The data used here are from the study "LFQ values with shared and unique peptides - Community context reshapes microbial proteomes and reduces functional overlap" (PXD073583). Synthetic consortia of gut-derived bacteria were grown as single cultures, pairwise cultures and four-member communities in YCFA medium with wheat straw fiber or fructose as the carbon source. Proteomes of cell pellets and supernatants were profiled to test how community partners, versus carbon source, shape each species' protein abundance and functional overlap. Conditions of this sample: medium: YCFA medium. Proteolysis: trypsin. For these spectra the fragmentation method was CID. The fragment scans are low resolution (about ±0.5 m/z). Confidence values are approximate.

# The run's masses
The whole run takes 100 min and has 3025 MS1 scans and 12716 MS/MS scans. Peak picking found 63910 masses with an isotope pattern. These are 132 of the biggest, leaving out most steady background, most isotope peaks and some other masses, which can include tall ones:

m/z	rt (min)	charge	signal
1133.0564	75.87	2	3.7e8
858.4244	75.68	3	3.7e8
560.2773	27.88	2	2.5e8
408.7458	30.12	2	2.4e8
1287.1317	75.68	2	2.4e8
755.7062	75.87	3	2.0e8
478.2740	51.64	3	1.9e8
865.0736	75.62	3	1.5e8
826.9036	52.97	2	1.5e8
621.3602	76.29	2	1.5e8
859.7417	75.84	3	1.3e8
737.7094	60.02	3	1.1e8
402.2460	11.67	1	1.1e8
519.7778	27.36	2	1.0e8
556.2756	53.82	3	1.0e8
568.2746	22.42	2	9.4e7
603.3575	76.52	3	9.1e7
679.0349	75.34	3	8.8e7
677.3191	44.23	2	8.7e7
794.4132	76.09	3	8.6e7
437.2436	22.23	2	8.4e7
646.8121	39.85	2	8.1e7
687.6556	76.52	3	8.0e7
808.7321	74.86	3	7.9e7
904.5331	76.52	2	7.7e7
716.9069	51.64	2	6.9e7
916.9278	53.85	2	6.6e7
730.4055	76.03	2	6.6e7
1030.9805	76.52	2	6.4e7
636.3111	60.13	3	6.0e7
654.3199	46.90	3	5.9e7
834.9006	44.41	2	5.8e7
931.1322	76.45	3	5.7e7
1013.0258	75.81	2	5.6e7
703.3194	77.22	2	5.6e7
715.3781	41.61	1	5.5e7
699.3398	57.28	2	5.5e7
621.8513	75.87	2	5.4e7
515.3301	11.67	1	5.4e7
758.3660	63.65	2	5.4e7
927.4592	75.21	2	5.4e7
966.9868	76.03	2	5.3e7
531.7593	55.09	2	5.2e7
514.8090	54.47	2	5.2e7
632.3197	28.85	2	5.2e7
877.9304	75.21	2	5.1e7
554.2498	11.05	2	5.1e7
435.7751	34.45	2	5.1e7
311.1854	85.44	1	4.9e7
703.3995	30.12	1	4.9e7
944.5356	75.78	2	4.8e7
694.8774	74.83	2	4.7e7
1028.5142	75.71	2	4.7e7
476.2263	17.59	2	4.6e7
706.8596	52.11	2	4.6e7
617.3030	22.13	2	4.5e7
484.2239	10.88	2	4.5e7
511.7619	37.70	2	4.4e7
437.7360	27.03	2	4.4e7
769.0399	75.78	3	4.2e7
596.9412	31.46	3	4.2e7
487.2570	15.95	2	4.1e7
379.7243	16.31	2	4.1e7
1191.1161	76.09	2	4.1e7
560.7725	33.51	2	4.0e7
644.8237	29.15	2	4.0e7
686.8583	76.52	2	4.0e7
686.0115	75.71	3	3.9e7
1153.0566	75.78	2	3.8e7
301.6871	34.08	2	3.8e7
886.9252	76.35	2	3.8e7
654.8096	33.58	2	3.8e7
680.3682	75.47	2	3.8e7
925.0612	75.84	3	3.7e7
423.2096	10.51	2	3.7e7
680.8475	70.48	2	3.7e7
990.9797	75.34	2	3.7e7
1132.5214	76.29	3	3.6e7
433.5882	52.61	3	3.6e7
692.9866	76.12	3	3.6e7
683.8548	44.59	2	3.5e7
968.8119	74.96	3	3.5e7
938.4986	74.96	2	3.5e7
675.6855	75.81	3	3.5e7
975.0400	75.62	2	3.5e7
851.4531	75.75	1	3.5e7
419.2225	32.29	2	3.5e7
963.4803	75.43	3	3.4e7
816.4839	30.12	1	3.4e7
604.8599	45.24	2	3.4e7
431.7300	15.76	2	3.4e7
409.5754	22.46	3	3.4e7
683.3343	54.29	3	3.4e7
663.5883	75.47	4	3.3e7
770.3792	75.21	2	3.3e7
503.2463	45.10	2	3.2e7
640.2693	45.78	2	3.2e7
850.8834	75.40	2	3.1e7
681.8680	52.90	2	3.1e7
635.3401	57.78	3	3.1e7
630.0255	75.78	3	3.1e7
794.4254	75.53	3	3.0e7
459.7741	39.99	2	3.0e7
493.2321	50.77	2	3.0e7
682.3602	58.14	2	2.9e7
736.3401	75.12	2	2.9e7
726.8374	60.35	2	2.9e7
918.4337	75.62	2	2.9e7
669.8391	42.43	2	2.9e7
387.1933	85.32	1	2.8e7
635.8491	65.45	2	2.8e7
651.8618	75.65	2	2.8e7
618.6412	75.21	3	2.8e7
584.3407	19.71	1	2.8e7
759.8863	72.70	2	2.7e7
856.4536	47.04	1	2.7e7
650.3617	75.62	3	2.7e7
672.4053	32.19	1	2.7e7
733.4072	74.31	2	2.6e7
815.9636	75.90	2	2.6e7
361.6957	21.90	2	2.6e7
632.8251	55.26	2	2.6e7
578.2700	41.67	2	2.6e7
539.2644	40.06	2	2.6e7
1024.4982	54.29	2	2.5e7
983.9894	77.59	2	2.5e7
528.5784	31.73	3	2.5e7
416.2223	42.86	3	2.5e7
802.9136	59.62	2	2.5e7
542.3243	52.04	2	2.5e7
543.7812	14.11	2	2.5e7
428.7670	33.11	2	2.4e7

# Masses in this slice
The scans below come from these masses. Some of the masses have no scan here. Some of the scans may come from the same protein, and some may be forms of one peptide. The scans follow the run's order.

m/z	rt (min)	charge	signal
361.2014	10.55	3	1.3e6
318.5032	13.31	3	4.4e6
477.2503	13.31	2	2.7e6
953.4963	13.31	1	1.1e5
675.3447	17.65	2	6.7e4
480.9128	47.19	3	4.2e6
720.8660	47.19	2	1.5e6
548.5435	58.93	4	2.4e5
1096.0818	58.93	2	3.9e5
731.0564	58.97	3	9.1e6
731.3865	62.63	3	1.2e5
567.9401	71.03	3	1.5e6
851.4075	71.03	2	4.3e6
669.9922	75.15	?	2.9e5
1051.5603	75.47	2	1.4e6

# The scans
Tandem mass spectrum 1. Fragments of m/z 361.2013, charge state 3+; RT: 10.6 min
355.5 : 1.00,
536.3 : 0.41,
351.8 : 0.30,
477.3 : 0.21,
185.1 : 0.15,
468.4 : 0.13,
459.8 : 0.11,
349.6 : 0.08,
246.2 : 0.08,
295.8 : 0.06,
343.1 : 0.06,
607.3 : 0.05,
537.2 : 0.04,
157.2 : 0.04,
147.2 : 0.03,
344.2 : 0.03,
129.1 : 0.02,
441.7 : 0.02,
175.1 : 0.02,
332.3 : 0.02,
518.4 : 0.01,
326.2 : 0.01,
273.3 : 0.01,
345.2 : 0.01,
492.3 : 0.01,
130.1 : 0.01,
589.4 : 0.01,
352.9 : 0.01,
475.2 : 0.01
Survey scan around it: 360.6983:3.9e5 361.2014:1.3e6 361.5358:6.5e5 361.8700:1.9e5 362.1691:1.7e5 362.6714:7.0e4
Plausible peptides: {"KAYESIKDK": "leaning, 75%"}
Protein: Leucyl aminopeptidase (Aminopeptidase T) (SAMN02745229_00281, A0A1M5QEV9, Butyrivibrio fibrisolvens), if the peptide is right
Assigned peaks: 355.5 [precursor-H2O 3+]; 477.3 [y8 2+]; 468.4 [b8 2+ or y8-H2O 2+]; 295.8 [y5 2+]; 147.2 [y1]; 129.1 [y1-H2O]; 441.7 [y7 2+]; 492.3 [b4]

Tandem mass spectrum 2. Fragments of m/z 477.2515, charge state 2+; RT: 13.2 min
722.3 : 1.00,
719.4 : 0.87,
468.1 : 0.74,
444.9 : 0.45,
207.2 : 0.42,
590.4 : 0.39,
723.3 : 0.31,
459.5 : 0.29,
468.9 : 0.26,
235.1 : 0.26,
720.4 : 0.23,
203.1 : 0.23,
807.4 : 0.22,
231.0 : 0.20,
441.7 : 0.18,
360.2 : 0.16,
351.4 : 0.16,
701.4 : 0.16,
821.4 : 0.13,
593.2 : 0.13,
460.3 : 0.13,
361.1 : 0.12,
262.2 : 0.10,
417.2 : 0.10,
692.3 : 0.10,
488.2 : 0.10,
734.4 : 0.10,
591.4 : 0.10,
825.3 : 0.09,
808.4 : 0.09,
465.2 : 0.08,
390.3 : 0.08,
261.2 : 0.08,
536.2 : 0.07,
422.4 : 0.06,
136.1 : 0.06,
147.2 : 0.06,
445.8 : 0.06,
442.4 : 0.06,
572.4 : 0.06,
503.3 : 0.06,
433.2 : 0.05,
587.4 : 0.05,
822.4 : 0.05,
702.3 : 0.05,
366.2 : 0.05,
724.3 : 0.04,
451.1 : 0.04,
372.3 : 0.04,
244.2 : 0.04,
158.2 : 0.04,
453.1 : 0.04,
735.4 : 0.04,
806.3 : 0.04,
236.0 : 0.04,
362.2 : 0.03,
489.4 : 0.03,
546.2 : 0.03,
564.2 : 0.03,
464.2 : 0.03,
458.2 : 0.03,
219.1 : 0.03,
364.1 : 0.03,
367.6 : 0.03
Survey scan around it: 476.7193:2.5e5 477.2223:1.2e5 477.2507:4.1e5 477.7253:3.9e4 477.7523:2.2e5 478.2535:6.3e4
Plausible peptides: {"AYESIKDK": "confident, 98%"}
Protein: Leucyl aminopeptidase (Aminopeptidase T) (SAMN02745229_00281, A0A1M5QEV9, Butyrivibrio fibrisolvens)
Assigned peaks: 719.4 [y6]; 468.1 [precursor-H2O 2+]; 207.2 [a2]; 590.4 [y5]; 235.1 [b2]; 720.4 [y6 isotope]; 807.4 [b7]; 441.7 [y7 2+]; 360.2 [y6 2+]; 701.4 [y6-H2O]; 262.2 [y2]; 692.3 [b6]; 591.4 [y5 isotope]; 808.4 [b7 isotope]; 390.3 [y3]; 136.1 [imm. Y]; 147.2 [y1]; 572.4 [y5-H2O]; 503.3 [y4]; 433.2 [b4-H2O]; 451.1 [b4]; 372.3 [y3-H2O]; 244.2 [y2-H2O]; 546.2 [b5-H2O]; 564.2 [b5]; 364.1 [b3]

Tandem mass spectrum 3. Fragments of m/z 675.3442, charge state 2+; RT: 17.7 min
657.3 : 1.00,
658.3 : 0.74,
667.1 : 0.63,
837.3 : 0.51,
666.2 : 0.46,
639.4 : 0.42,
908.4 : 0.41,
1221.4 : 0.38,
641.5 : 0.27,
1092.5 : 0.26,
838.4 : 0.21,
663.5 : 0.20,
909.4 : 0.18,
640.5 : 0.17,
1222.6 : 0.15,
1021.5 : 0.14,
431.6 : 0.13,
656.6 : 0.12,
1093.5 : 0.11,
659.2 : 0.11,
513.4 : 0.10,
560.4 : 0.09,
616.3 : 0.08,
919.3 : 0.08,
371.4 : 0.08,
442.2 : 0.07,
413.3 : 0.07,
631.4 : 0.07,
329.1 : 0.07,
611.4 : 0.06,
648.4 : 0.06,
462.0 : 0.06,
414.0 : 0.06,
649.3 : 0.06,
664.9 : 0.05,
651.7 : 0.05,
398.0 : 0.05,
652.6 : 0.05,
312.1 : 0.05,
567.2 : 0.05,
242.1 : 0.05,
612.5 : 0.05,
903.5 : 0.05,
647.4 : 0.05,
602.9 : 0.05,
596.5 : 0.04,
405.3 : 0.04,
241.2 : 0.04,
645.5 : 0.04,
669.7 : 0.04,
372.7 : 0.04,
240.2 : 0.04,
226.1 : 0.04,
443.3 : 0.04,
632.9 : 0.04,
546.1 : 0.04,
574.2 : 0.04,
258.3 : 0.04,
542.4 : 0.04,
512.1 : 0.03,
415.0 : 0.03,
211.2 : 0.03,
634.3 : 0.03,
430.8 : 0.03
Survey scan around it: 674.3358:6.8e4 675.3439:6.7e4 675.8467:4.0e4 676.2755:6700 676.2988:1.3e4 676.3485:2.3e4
Plausible peptides: {"KEALAYNEQQR": "confident, 99%"}
Protein: Leucyl aminopeptidase (Aminopeptidase T) (SAMN02745229_00281, A0A1M5QEV9, Butyrivibrio fibrisolvens)
Assigned peaks: 657.3 [y5-NH3]; 837.3 [y6]; 666.2 [precursor-H2O 2+]; 908.4 [y7]; 1221.4 [y10]; 1092.5 [y9]; 838.4 [y6 isotope]; 909.4 [y7 isotope]; 1222.6 [y10 isotope]; 1021.5 [y8]; 1093.5 [y9 isotope]; 513.4 [b5]; 560.4 [y4]; 919.3 [b8]; 442.2 [b4]; 413.3 [y3-H2O]; 329.1 [b3]; 611.4 [y10 2+]; 648.4 [a6]; 312.1 [b3-NH3]; 241.2 [b2-NH3]; 240.2 [b2-H2O]

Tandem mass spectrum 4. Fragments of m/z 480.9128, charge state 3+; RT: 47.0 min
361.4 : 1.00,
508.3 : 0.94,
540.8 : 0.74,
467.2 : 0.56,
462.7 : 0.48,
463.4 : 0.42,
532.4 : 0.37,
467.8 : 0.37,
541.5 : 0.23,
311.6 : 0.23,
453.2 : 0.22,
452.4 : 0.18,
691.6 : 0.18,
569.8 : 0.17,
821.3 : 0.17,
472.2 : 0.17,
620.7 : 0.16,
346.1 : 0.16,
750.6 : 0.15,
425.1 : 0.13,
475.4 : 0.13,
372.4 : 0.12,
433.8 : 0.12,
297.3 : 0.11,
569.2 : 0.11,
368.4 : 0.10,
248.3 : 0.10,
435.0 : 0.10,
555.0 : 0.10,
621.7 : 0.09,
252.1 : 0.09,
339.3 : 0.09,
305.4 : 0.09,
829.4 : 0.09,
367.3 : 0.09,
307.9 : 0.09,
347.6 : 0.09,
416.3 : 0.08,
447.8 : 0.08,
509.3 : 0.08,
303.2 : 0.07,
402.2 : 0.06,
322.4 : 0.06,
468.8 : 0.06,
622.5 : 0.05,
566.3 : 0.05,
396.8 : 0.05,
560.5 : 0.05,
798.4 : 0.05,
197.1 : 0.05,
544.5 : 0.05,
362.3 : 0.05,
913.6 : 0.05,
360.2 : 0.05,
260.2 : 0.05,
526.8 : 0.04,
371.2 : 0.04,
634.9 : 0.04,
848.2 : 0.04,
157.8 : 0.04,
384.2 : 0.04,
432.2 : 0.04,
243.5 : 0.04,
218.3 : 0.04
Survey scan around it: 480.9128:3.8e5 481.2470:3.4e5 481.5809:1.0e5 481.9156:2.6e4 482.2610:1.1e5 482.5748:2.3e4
Plausible peptides: {"SHGGPAAIEIFGER": "confident, 99%"}
Protein: Leucyl aminopeptidase (Aminopeptidase T) (SAMN02745229_00281, A0A1M5QEV9, Butyrivibrio fibrisolvens)
Assigned peaks: 361.4 [y3]; 508.3 [y4]; 540.8 [b11 2+]; 452.4 [y13 3+]; 691.6 [b8]; 750.6 [y6]; 475.4 [precursor-H2O 3+]; 339.3 [b4]; 509.3 [y4 isotope]; 362.3 [y3 isotope]

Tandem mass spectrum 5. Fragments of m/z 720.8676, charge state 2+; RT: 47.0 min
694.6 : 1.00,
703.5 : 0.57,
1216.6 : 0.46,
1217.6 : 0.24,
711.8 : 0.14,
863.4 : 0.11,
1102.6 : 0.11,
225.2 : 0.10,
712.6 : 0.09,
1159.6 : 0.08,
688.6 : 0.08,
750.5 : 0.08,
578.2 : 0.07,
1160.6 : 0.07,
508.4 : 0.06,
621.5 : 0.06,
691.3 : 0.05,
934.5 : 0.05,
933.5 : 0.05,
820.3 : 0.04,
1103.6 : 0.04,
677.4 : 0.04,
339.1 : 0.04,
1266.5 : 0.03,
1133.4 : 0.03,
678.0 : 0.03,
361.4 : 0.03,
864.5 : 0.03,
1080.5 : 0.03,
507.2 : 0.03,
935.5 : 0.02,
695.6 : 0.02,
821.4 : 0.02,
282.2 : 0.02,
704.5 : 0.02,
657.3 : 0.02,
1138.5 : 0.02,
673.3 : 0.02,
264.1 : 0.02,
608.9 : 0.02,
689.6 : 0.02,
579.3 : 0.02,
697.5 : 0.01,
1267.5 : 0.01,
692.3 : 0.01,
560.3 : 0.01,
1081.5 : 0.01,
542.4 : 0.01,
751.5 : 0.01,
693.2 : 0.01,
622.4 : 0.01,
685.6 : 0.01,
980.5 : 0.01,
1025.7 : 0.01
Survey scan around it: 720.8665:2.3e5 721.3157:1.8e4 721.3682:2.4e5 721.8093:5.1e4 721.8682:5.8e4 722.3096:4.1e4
Same neutral mass as scan 4, in a different charge state and at about the same time. Shared peaks include that scan's b4, b8, y4 and y6.
Plausible peptides: {"SHGGPAAIEIFGER": "confident, 99%"}
Protein: Leucyl aminopeptidase (Aminopeptidase T) (SAMN02745229_00281, A0A1M5QEV9, Butyrivibrio fibrisolvens)
Assigned peaks: 1216.6 [y12]; 1217.6 [y12 isotope]; 711.8 [precursor-H2O 2+]; 863.4 [y7]; 1102.6 [y10]; 225.2 [b2]; 1159.6 [y11]; 750.5 [y6]; 578.2 [b7]; 1160.6 [y11 isotope]; 508.4 [y4]; 621.5 [y5]; 691.3 [b8]; 934.5 [y8]; 933.5 [b10]; 820.3 [b9]; 1103.6 [y10 isotope]; 677.4 [y13 2+]; 339.1 [b4]; 1266.5 [b13]; 864.5 [y7 isotope]; 1080.5 [b11]; 507.2 [b6]; 935.5 [y8 isotope]; 821.4 [b9 isotope]; 673.3 [b8-H2O]; 579.3 [b7 isotope]; 1267.5 [b13 isotope]; 692.3 [b8 isotope]; 1081.5 [b11 isotope]; 751.5 [y6 isotope]; 622.4 [y5 isotope]

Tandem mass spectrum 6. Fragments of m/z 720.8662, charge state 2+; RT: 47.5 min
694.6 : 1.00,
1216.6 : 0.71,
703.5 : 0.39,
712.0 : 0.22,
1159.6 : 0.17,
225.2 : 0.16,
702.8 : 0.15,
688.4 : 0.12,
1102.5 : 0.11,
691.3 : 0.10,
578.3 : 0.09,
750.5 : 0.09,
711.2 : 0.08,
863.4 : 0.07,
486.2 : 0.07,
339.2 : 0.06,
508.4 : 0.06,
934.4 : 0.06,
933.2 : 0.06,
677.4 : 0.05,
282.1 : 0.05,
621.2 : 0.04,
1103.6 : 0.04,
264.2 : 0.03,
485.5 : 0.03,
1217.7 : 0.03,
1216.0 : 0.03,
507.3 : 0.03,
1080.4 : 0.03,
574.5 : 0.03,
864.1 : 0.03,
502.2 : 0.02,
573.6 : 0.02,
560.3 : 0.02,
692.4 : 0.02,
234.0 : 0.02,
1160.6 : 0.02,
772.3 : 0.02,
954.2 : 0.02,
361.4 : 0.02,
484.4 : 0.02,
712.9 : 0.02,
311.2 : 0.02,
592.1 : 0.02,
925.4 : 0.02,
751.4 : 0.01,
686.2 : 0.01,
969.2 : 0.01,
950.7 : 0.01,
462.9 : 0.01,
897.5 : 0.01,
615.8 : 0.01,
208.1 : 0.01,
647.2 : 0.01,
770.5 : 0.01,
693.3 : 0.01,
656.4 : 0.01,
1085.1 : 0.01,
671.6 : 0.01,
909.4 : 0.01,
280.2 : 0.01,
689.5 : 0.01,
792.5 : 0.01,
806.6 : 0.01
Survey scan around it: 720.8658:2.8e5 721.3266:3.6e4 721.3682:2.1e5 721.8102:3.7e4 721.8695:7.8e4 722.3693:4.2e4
Same neutral mass as scan 4, at another charge. Shared peaks include that scan's b4, b8, y4 and y6.
Plausible peptides: {"SHGGPAAIEIFGER": "confident, 99%"}
Protein: Leucyl aminopeptidase (Aminopeptidase T) (SAMN02745229_00281, A0A1M5QEV9, Butyrivibrio fibrisolvens)
Assigned peaks: 1216.6 [y12]; 712.0 [precursor-H2O 2+]; 1159.6 [y11]; 225.2 [b2]; 1102.5 [y10]; 691.3 [b8]; 578.3 [b7]; 750.5 [y6]; 863.4 [y7]; 339.2 [b4]; 508.4 [y4]; 934.4 [y8]; 677.4 [y13 2+]; 282.1 [b3]; 621.2 [y5]; 1103.6 [y10 isotope]; 264.2 [b3-H2O]; 1217.7 [y12 isotope]; 507.3 [b6]; 1080.4 [b11]; 560.3 [b7-H2O]; 692.4 [b8 isotope]; 1160.6 [y11 isotope]; 751.4 [y6 isotope]

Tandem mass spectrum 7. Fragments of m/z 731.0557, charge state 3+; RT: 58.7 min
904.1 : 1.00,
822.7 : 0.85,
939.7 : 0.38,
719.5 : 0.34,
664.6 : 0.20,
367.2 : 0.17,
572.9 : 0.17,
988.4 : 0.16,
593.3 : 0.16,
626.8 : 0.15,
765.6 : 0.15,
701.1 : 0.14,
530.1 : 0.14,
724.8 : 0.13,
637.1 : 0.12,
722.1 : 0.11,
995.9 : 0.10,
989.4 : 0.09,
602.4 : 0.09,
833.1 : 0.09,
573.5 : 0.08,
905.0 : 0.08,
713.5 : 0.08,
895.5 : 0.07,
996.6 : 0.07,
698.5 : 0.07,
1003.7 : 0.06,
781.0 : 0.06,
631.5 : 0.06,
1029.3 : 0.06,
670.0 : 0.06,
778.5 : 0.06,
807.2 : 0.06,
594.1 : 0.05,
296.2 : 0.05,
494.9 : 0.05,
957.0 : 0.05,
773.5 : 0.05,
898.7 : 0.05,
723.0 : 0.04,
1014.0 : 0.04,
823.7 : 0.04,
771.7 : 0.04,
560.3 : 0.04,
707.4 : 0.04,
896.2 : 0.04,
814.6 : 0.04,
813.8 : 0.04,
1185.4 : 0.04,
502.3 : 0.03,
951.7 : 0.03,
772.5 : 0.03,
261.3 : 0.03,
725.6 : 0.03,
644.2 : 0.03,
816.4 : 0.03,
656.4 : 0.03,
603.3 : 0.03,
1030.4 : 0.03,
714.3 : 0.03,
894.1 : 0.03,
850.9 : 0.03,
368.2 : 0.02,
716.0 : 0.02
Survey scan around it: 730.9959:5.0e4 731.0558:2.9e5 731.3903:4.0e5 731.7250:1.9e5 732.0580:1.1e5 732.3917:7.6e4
Plausible peptides: {"EALAYNEQQRPLFASLVNK": "confident, 99%"}
Protein: Leucyl aminopeptidase (Aminopeptidase T) (SAMN02745229_00281, A0A1M5QEV9, Butyrivibrio fibrisolvens)
Assigned peaks: 904.1 [y15 2+]; 822.7 [y14 2+]; 939.7 [y16 2+]; 664.6 [y17 3+]; 367.2 [b4-H2O]; 572.9 [y10 2+]; 988.4 [y9]; 593.3 [b10-H2O 2+]; 626.8 [y16 3+]; 765.6 [y13 2+]; 701.1 [y12 2+]; 637.1 [y11 2+]; 995.9 [y17 2+]; 989.4 [y9 isotope]; 602.4 [b10 2+]; 781.0 [b13 2+]; 631.5 [y6]; 778.5 [y7]; 296.2 [b3-H2O]; 494.9 [y9 2+]; 560.3 [y5]; 707.4 [b12 2+]; 261.3 [y2]; 368.2 [b4-H2O isotope]

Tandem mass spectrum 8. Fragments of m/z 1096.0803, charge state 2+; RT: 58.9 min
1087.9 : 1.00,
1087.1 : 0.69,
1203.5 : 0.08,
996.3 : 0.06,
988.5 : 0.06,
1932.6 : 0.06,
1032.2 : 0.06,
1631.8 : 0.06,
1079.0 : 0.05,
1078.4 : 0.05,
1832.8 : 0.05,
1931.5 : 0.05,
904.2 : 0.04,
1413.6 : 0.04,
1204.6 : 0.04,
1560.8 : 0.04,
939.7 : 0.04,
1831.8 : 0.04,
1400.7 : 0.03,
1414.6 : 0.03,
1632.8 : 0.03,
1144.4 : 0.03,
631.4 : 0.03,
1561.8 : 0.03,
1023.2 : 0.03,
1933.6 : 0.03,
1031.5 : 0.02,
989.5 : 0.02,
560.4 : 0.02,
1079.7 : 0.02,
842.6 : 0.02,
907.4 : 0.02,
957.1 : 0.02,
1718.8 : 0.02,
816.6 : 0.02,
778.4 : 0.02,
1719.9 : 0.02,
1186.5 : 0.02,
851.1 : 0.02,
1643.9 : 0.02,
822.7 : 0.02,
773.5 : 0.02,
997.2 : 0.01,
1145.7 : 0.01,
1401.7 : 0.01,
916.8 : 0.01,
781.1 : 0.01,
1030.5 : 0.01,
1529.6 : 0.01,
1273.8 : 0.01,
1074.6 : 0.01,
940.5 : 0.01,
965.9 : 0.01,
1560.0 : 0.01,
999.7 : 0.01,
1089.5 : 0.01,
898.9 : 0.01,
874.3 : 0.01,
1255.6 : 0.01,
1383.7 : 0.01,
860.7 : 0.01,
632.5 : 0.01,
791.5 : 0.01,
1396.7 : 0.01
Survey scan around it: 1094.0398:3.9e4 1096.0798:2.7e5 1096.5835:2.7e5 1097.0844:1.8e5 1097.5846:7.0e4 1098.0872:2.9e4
The same neutral mass as scan 7, at another charge and at about the same time. Recurring here: scan 7's y5, y6, y7, y9, y15 2+, y16 2+ and y17 2+.
Plausible peptides: {"EALAYNEQQRPLFASLVNK": "confident, 99%"}
Protein: Leucyl aminopeptidase (Aminopeptidase T) (SAMN02745229_00281, A0A1M5QEV9, Butyrivibrio fibrisolvens)
Assigned peaks: 1087.9 [precursor-NH3 2+]; 1087.1 [precursor-H2O 2+]; 1203.5 [b10]; 996.3 [y17 2+]; 988.5 [y9]; 1631.8 [b14]; 904.2 [y15 2+]; 1413.6 [b12]; 1204.6 [b10 isotope]; 1560.8 [b13]; 939.7 [y16 2+]; 1831.8 [b16]; 1400.7 [y12]; 1414.6 [b12 isotope]; 1632.8 [b14 isotope]; 1144.4 [y10]; 631.4 [y6]; 1561.8 [b13 isotope]; 1031.5 [y18 2+]; 989.5 [y9 isotope]; 560.4 [y5]; 1718.8 [b15]; 778.4 [y7]; 1719.9 [b15 isotope]; 1401.7 [y12 isotope]; 632.5 [y6 isotope]

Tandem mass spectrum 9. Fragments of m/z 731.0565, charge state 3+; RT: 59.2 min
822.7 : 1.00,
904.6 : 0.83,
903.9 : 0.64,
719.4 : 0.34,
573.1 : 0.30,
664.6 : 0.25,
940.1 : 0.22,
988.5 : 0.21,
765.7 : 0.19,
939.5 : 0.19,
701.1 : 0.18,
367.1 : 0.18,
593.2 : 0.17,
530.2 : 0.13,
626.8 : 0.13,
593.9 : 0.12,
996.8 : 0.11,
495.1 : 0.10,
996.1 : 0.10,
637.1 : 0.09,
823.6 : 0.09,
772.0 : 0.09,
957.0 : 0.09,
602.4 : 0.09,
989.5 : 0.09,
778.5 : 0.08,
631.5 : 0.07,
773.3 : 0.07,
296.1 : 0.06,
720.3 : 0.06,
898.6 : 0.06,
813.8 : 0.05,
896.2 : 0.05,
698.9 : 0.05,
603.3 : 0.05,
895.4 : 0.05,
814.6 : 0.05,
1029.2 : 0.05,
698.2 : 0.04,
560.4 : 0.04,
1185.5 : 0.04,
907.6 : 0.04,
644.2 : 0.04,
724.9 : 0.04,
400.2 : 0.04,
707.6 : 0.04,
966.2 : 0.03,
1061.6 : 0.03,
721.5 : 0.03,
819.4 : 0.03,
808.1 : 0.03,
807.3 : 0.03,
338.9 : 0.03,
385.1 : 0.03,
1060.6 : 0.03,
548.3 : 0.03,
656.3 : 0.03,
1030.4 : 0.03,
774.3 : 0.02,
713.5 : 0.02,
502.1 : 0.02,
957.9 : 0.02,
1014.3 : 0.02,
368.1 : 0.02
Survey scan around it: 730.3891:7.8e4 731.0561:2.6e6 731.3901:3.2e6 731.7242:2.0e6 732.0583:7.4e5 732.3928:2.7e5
Same neutral mass as scan 8, in a different charge state and at about the same time. Recurring here: that scan's y5, y6, y7, y9, y15 2+, y16 2+ and y17 2+.
Plausible peptides: {"EALAYNEQQRPLFASLVNK": "confident, 99%"}
Protein: Leucyl aminopeptidase (Aminopeptidase T) (SAMN02745229_00281, A0A1M5QEV9, Butyrivibrio fibrisolvens)
Assigned peaks: 822.7 [y14 2+]; 903.9 [y15 2+]; 573.1 [y10 2+]; 664.6 [y17 3+]; 988.5 [y9]; 765.7 [y13 2+]; 939.5 [y16 2+]; 701.1 [y12 2+]; 367.1 [b4-H2O]; 593.2 [b10-H2O 2+]; 530.2 [b5-H2O]; 626.8 [y16 3+]; 495.1 [y9 2+]; 996.1 [y17 2+]; 637.1 [y11 2+]; 772.0 [b13-H2O 2+]; 957.0 [b17-H2O 2+]; 602.4 [b10 2+]; 989.5 [y9 isotope]; 778.5 [y7]; 631.5 [y6]; 773.3 [b7-H2O]; 296.1 [b3-H2O]; 560.4 [y5]; 707.6 [b12 2+]; 966.2 [b17 2+]; 385.1 [b4]; 548.3 [b5]; 368.1 [b4-H2O isotope]

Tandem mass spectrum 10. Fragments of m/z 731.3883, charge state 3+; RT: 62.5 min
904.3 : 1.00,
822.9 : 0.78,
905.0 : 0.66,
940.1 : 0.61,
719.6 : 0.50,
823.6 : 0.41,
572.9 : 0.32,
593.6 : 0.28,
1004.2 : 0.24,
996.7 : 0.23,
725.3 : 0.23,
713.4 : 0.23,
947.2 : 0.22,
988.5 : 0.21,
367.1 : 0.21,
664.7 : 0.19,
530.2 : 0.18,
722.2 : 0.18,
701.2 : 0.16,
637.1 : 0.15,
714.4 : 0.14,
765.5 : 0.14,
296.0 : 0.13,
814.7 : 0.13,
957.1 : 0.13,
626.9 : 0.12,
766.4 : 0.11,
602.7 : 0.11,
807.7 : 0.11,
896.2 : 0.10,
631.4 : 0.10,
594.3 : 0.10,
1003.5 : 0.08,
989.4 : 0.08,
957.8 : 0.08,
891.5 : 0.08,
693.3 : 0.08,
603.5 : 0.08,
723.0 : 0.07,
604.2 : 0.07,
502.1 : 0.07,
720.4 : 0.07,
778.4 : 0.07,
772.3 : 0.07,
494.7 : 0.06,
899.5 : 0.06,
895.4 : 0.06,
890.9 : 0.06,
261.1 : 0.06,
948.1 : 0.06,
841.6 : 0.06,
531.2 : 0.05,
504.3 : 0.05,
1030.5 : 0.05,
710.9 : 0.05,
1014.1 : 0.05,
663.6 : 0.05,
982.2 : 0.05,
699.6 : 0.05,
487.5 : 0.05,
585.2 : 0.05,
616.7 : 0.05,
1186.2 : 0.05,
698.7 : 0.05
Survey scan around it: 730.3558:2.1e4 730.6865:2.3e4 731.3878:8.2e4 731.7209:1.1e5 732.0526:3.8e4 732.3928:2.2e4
Relative to scan 9, this peptide measures about 1.00 Da heavier. Shared peaks include that scan's y9 2+, y10 2+, y11 2+, y12 2+, y13 2+, y14 2+, y15 2+ and y17 3+.
Plausible peptides: {"EALAYN(deam)EQQRPLFASLVNK": "leaning, 75%", "EALAYNEQ(deam)QRPLFASLVNK": "doubtful, 5%", "EALAYNEQQ(deam)RPLFASLVNK": "doubtful, 5%"}
Protein: Leucyl aminopeptidase (Aminopeptidase T) (SAMN02745229_00281, A0A1M5QEV9, Butyrivibrio fibrisolvens)
Assigned peaks for the first candidate: 904.3 [y15 2+]; 822.9 [y14 2+]; 940.1 [y16 2+]; 572.9 [y10 2+]; 996.7 [y17 2+]; 988.5 [y9]; 367.1 [b4-H2O]; 664.7 [y17 3+]; 530.2 [b5-H2O]; 701.2 [y12 2+]; 637.1 [y11 2+]; 765.5 [y13 2+]; 602.7 [b10 2+]; 631.4 [y6]; 989.4 [y9 isotope]; 891.5 [y8]; 778.4 [y7]; 494.7 [y9 2+]; 261.1 [y2]; 531.2 [b5-H2O isotope]; 1030.5 [b9-H2O]

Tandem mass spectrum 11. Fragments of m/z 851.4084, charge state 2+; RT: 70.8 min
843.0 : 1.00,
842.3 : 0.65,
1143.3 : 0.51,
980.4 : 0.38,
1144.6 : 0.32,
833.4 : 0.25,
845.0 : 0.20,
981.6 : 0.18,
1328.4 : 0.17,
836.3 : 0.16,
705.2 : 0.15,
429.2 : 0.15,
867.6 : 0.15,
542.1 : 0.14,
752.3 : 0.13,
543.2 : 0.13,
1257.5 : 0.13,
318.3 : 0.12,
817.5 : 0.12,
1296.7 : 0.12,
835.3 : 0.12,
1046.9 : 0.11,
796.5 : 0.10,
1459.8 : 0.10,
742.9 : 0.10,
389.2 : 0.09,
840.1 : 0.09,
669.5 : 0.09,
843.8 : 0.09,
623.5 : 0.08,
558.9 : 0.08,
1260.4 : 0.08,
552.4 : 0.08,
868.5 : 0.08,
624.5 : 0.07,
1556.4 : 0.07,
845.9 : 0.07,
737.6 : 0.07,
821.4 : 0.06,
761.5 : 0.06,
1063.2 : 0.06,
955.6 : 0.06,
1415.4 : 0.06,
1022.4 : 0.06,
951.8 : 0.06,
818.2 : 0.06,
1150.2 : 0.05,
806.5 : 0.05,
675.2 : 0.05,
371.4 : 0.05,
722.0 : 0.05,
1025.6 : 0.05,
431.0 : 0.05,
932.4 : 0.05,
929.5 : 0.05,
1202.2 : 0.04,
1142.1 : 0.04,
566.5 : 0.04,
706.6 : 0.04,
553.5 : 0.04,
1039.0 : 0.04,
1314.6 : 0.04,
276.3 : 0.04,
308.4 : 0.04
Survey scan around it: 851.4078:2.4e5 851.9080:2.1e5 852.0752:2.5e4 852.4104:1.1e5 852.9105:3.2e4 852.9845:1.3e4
Plausible peptides: {"QDMALYLDEAYLEK": "confident, 99%"}
Protein: Leucyl aminopeptidase (Aminopeptidase T) (SAMN02745229_00281, A0A1M5QEV9, Butyrivibrio fibrisolvens)
Assigned peaks: 842.3 [precursor-H2O 2+]; 1143.3 [y9]; 980.4 [y8]; 981.6 [y8 isotope]; 705.2 [b6-NH3]; 429.2 [b4-NH3]; 867.6 [y7]; 542.1 [b5-NH3]; 752.3 [y6]; 817.5 [b7-H2O]; 835.3 [b7]; 389.2 [y3]; 623.5 [y5]; 552.4 [y4]; 868.5 [y7 isotope]; 818.2 [b7-NH3]; 932.4 [b8-H2O]; 276.3 [y2]

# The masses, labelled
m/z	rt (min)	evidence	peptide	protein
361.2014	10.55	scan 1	KAYESIKDK (uncertain)	Leucyl aminopeptidase (Aminopeptidase T) (A0A1M5QEV9), if the peptide is right
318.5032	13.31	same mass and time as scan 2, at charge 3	AYESIKDK	Leucyl aminopeptidase (Aminopeptidase T) (A0A1M5QEV9)
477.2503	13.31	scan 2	AYESIKDK	Leucyl aminopeptidase (Aminopeptidase T) (A0A1M5QEV9)
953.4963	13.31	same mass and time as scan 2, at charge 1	AYESIKDK	Leucyl aminopeptidase (Aminopeptidase T) (A0A1M5QEV9)
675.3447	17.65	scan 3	KEALAYNEQQR	Leucyl aminopeptidase (Aminopeptidase T) (A0A1M5QEV9)
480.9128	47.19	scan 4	SHGGPAAIEIFGER	Leucyl aminopeptidase (Aminopeptidase T) (A0A1M5QEV9)
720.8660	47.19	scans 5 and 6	SHGGPAAIEIFGER	Leucyl aminopeptidase (Aminopeptidase T) (A0A1M5QEV9)
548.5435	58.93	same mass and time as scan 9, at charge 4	EALAYNEQQRPLFASLVNK	Leucyl aminopeptidase (Aminopeptidase T) (A0A1M5QEV9)
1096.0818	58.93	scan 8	EALAYNEQQRPLFASLVNK	Leucyl aminopeptidase (Aminopeptidase T) (A0A1M5QEV9)
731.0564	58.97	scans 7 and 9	EALAYNEQQRPLFASLVNK	Leucyl aminopeptidase (Aminopeptidase T) (A0A1M5QEV9)
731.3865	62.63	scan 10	EALAYN(deam)EQQRPLFASLVNK (site uncertain)	Leucyl aminopeptidase (Aminopeptidase T) (A0A1M5QEV9)
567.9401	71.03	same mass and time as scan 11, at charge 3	QDMALYLDEAYLEK	Leucyl aminopeptidase (Aminopeptidase T) (A0A1M5QEV9)
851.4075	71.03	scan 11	QDMALYLDEAYLEK	Leucyl aminopeptidase (Aminopeptidase T) (A0A1M5QEV9)
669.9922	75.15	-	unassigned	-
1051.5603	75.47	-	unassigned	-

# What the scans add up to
- Scans 2, 3, 4, 5, 6, 7, 8, 9, 10 and 11: 5 peptides of Leucyl aminopeptidase (Aminopeptidase T) (SAMN02745229_00281, A0A1M5QEV9, Butyrivibrio fibrisolvens). These scans cover residues 291-304, 312-319, 322-335 and 343-362 of its 666 residues. Scan 1 may belong here too.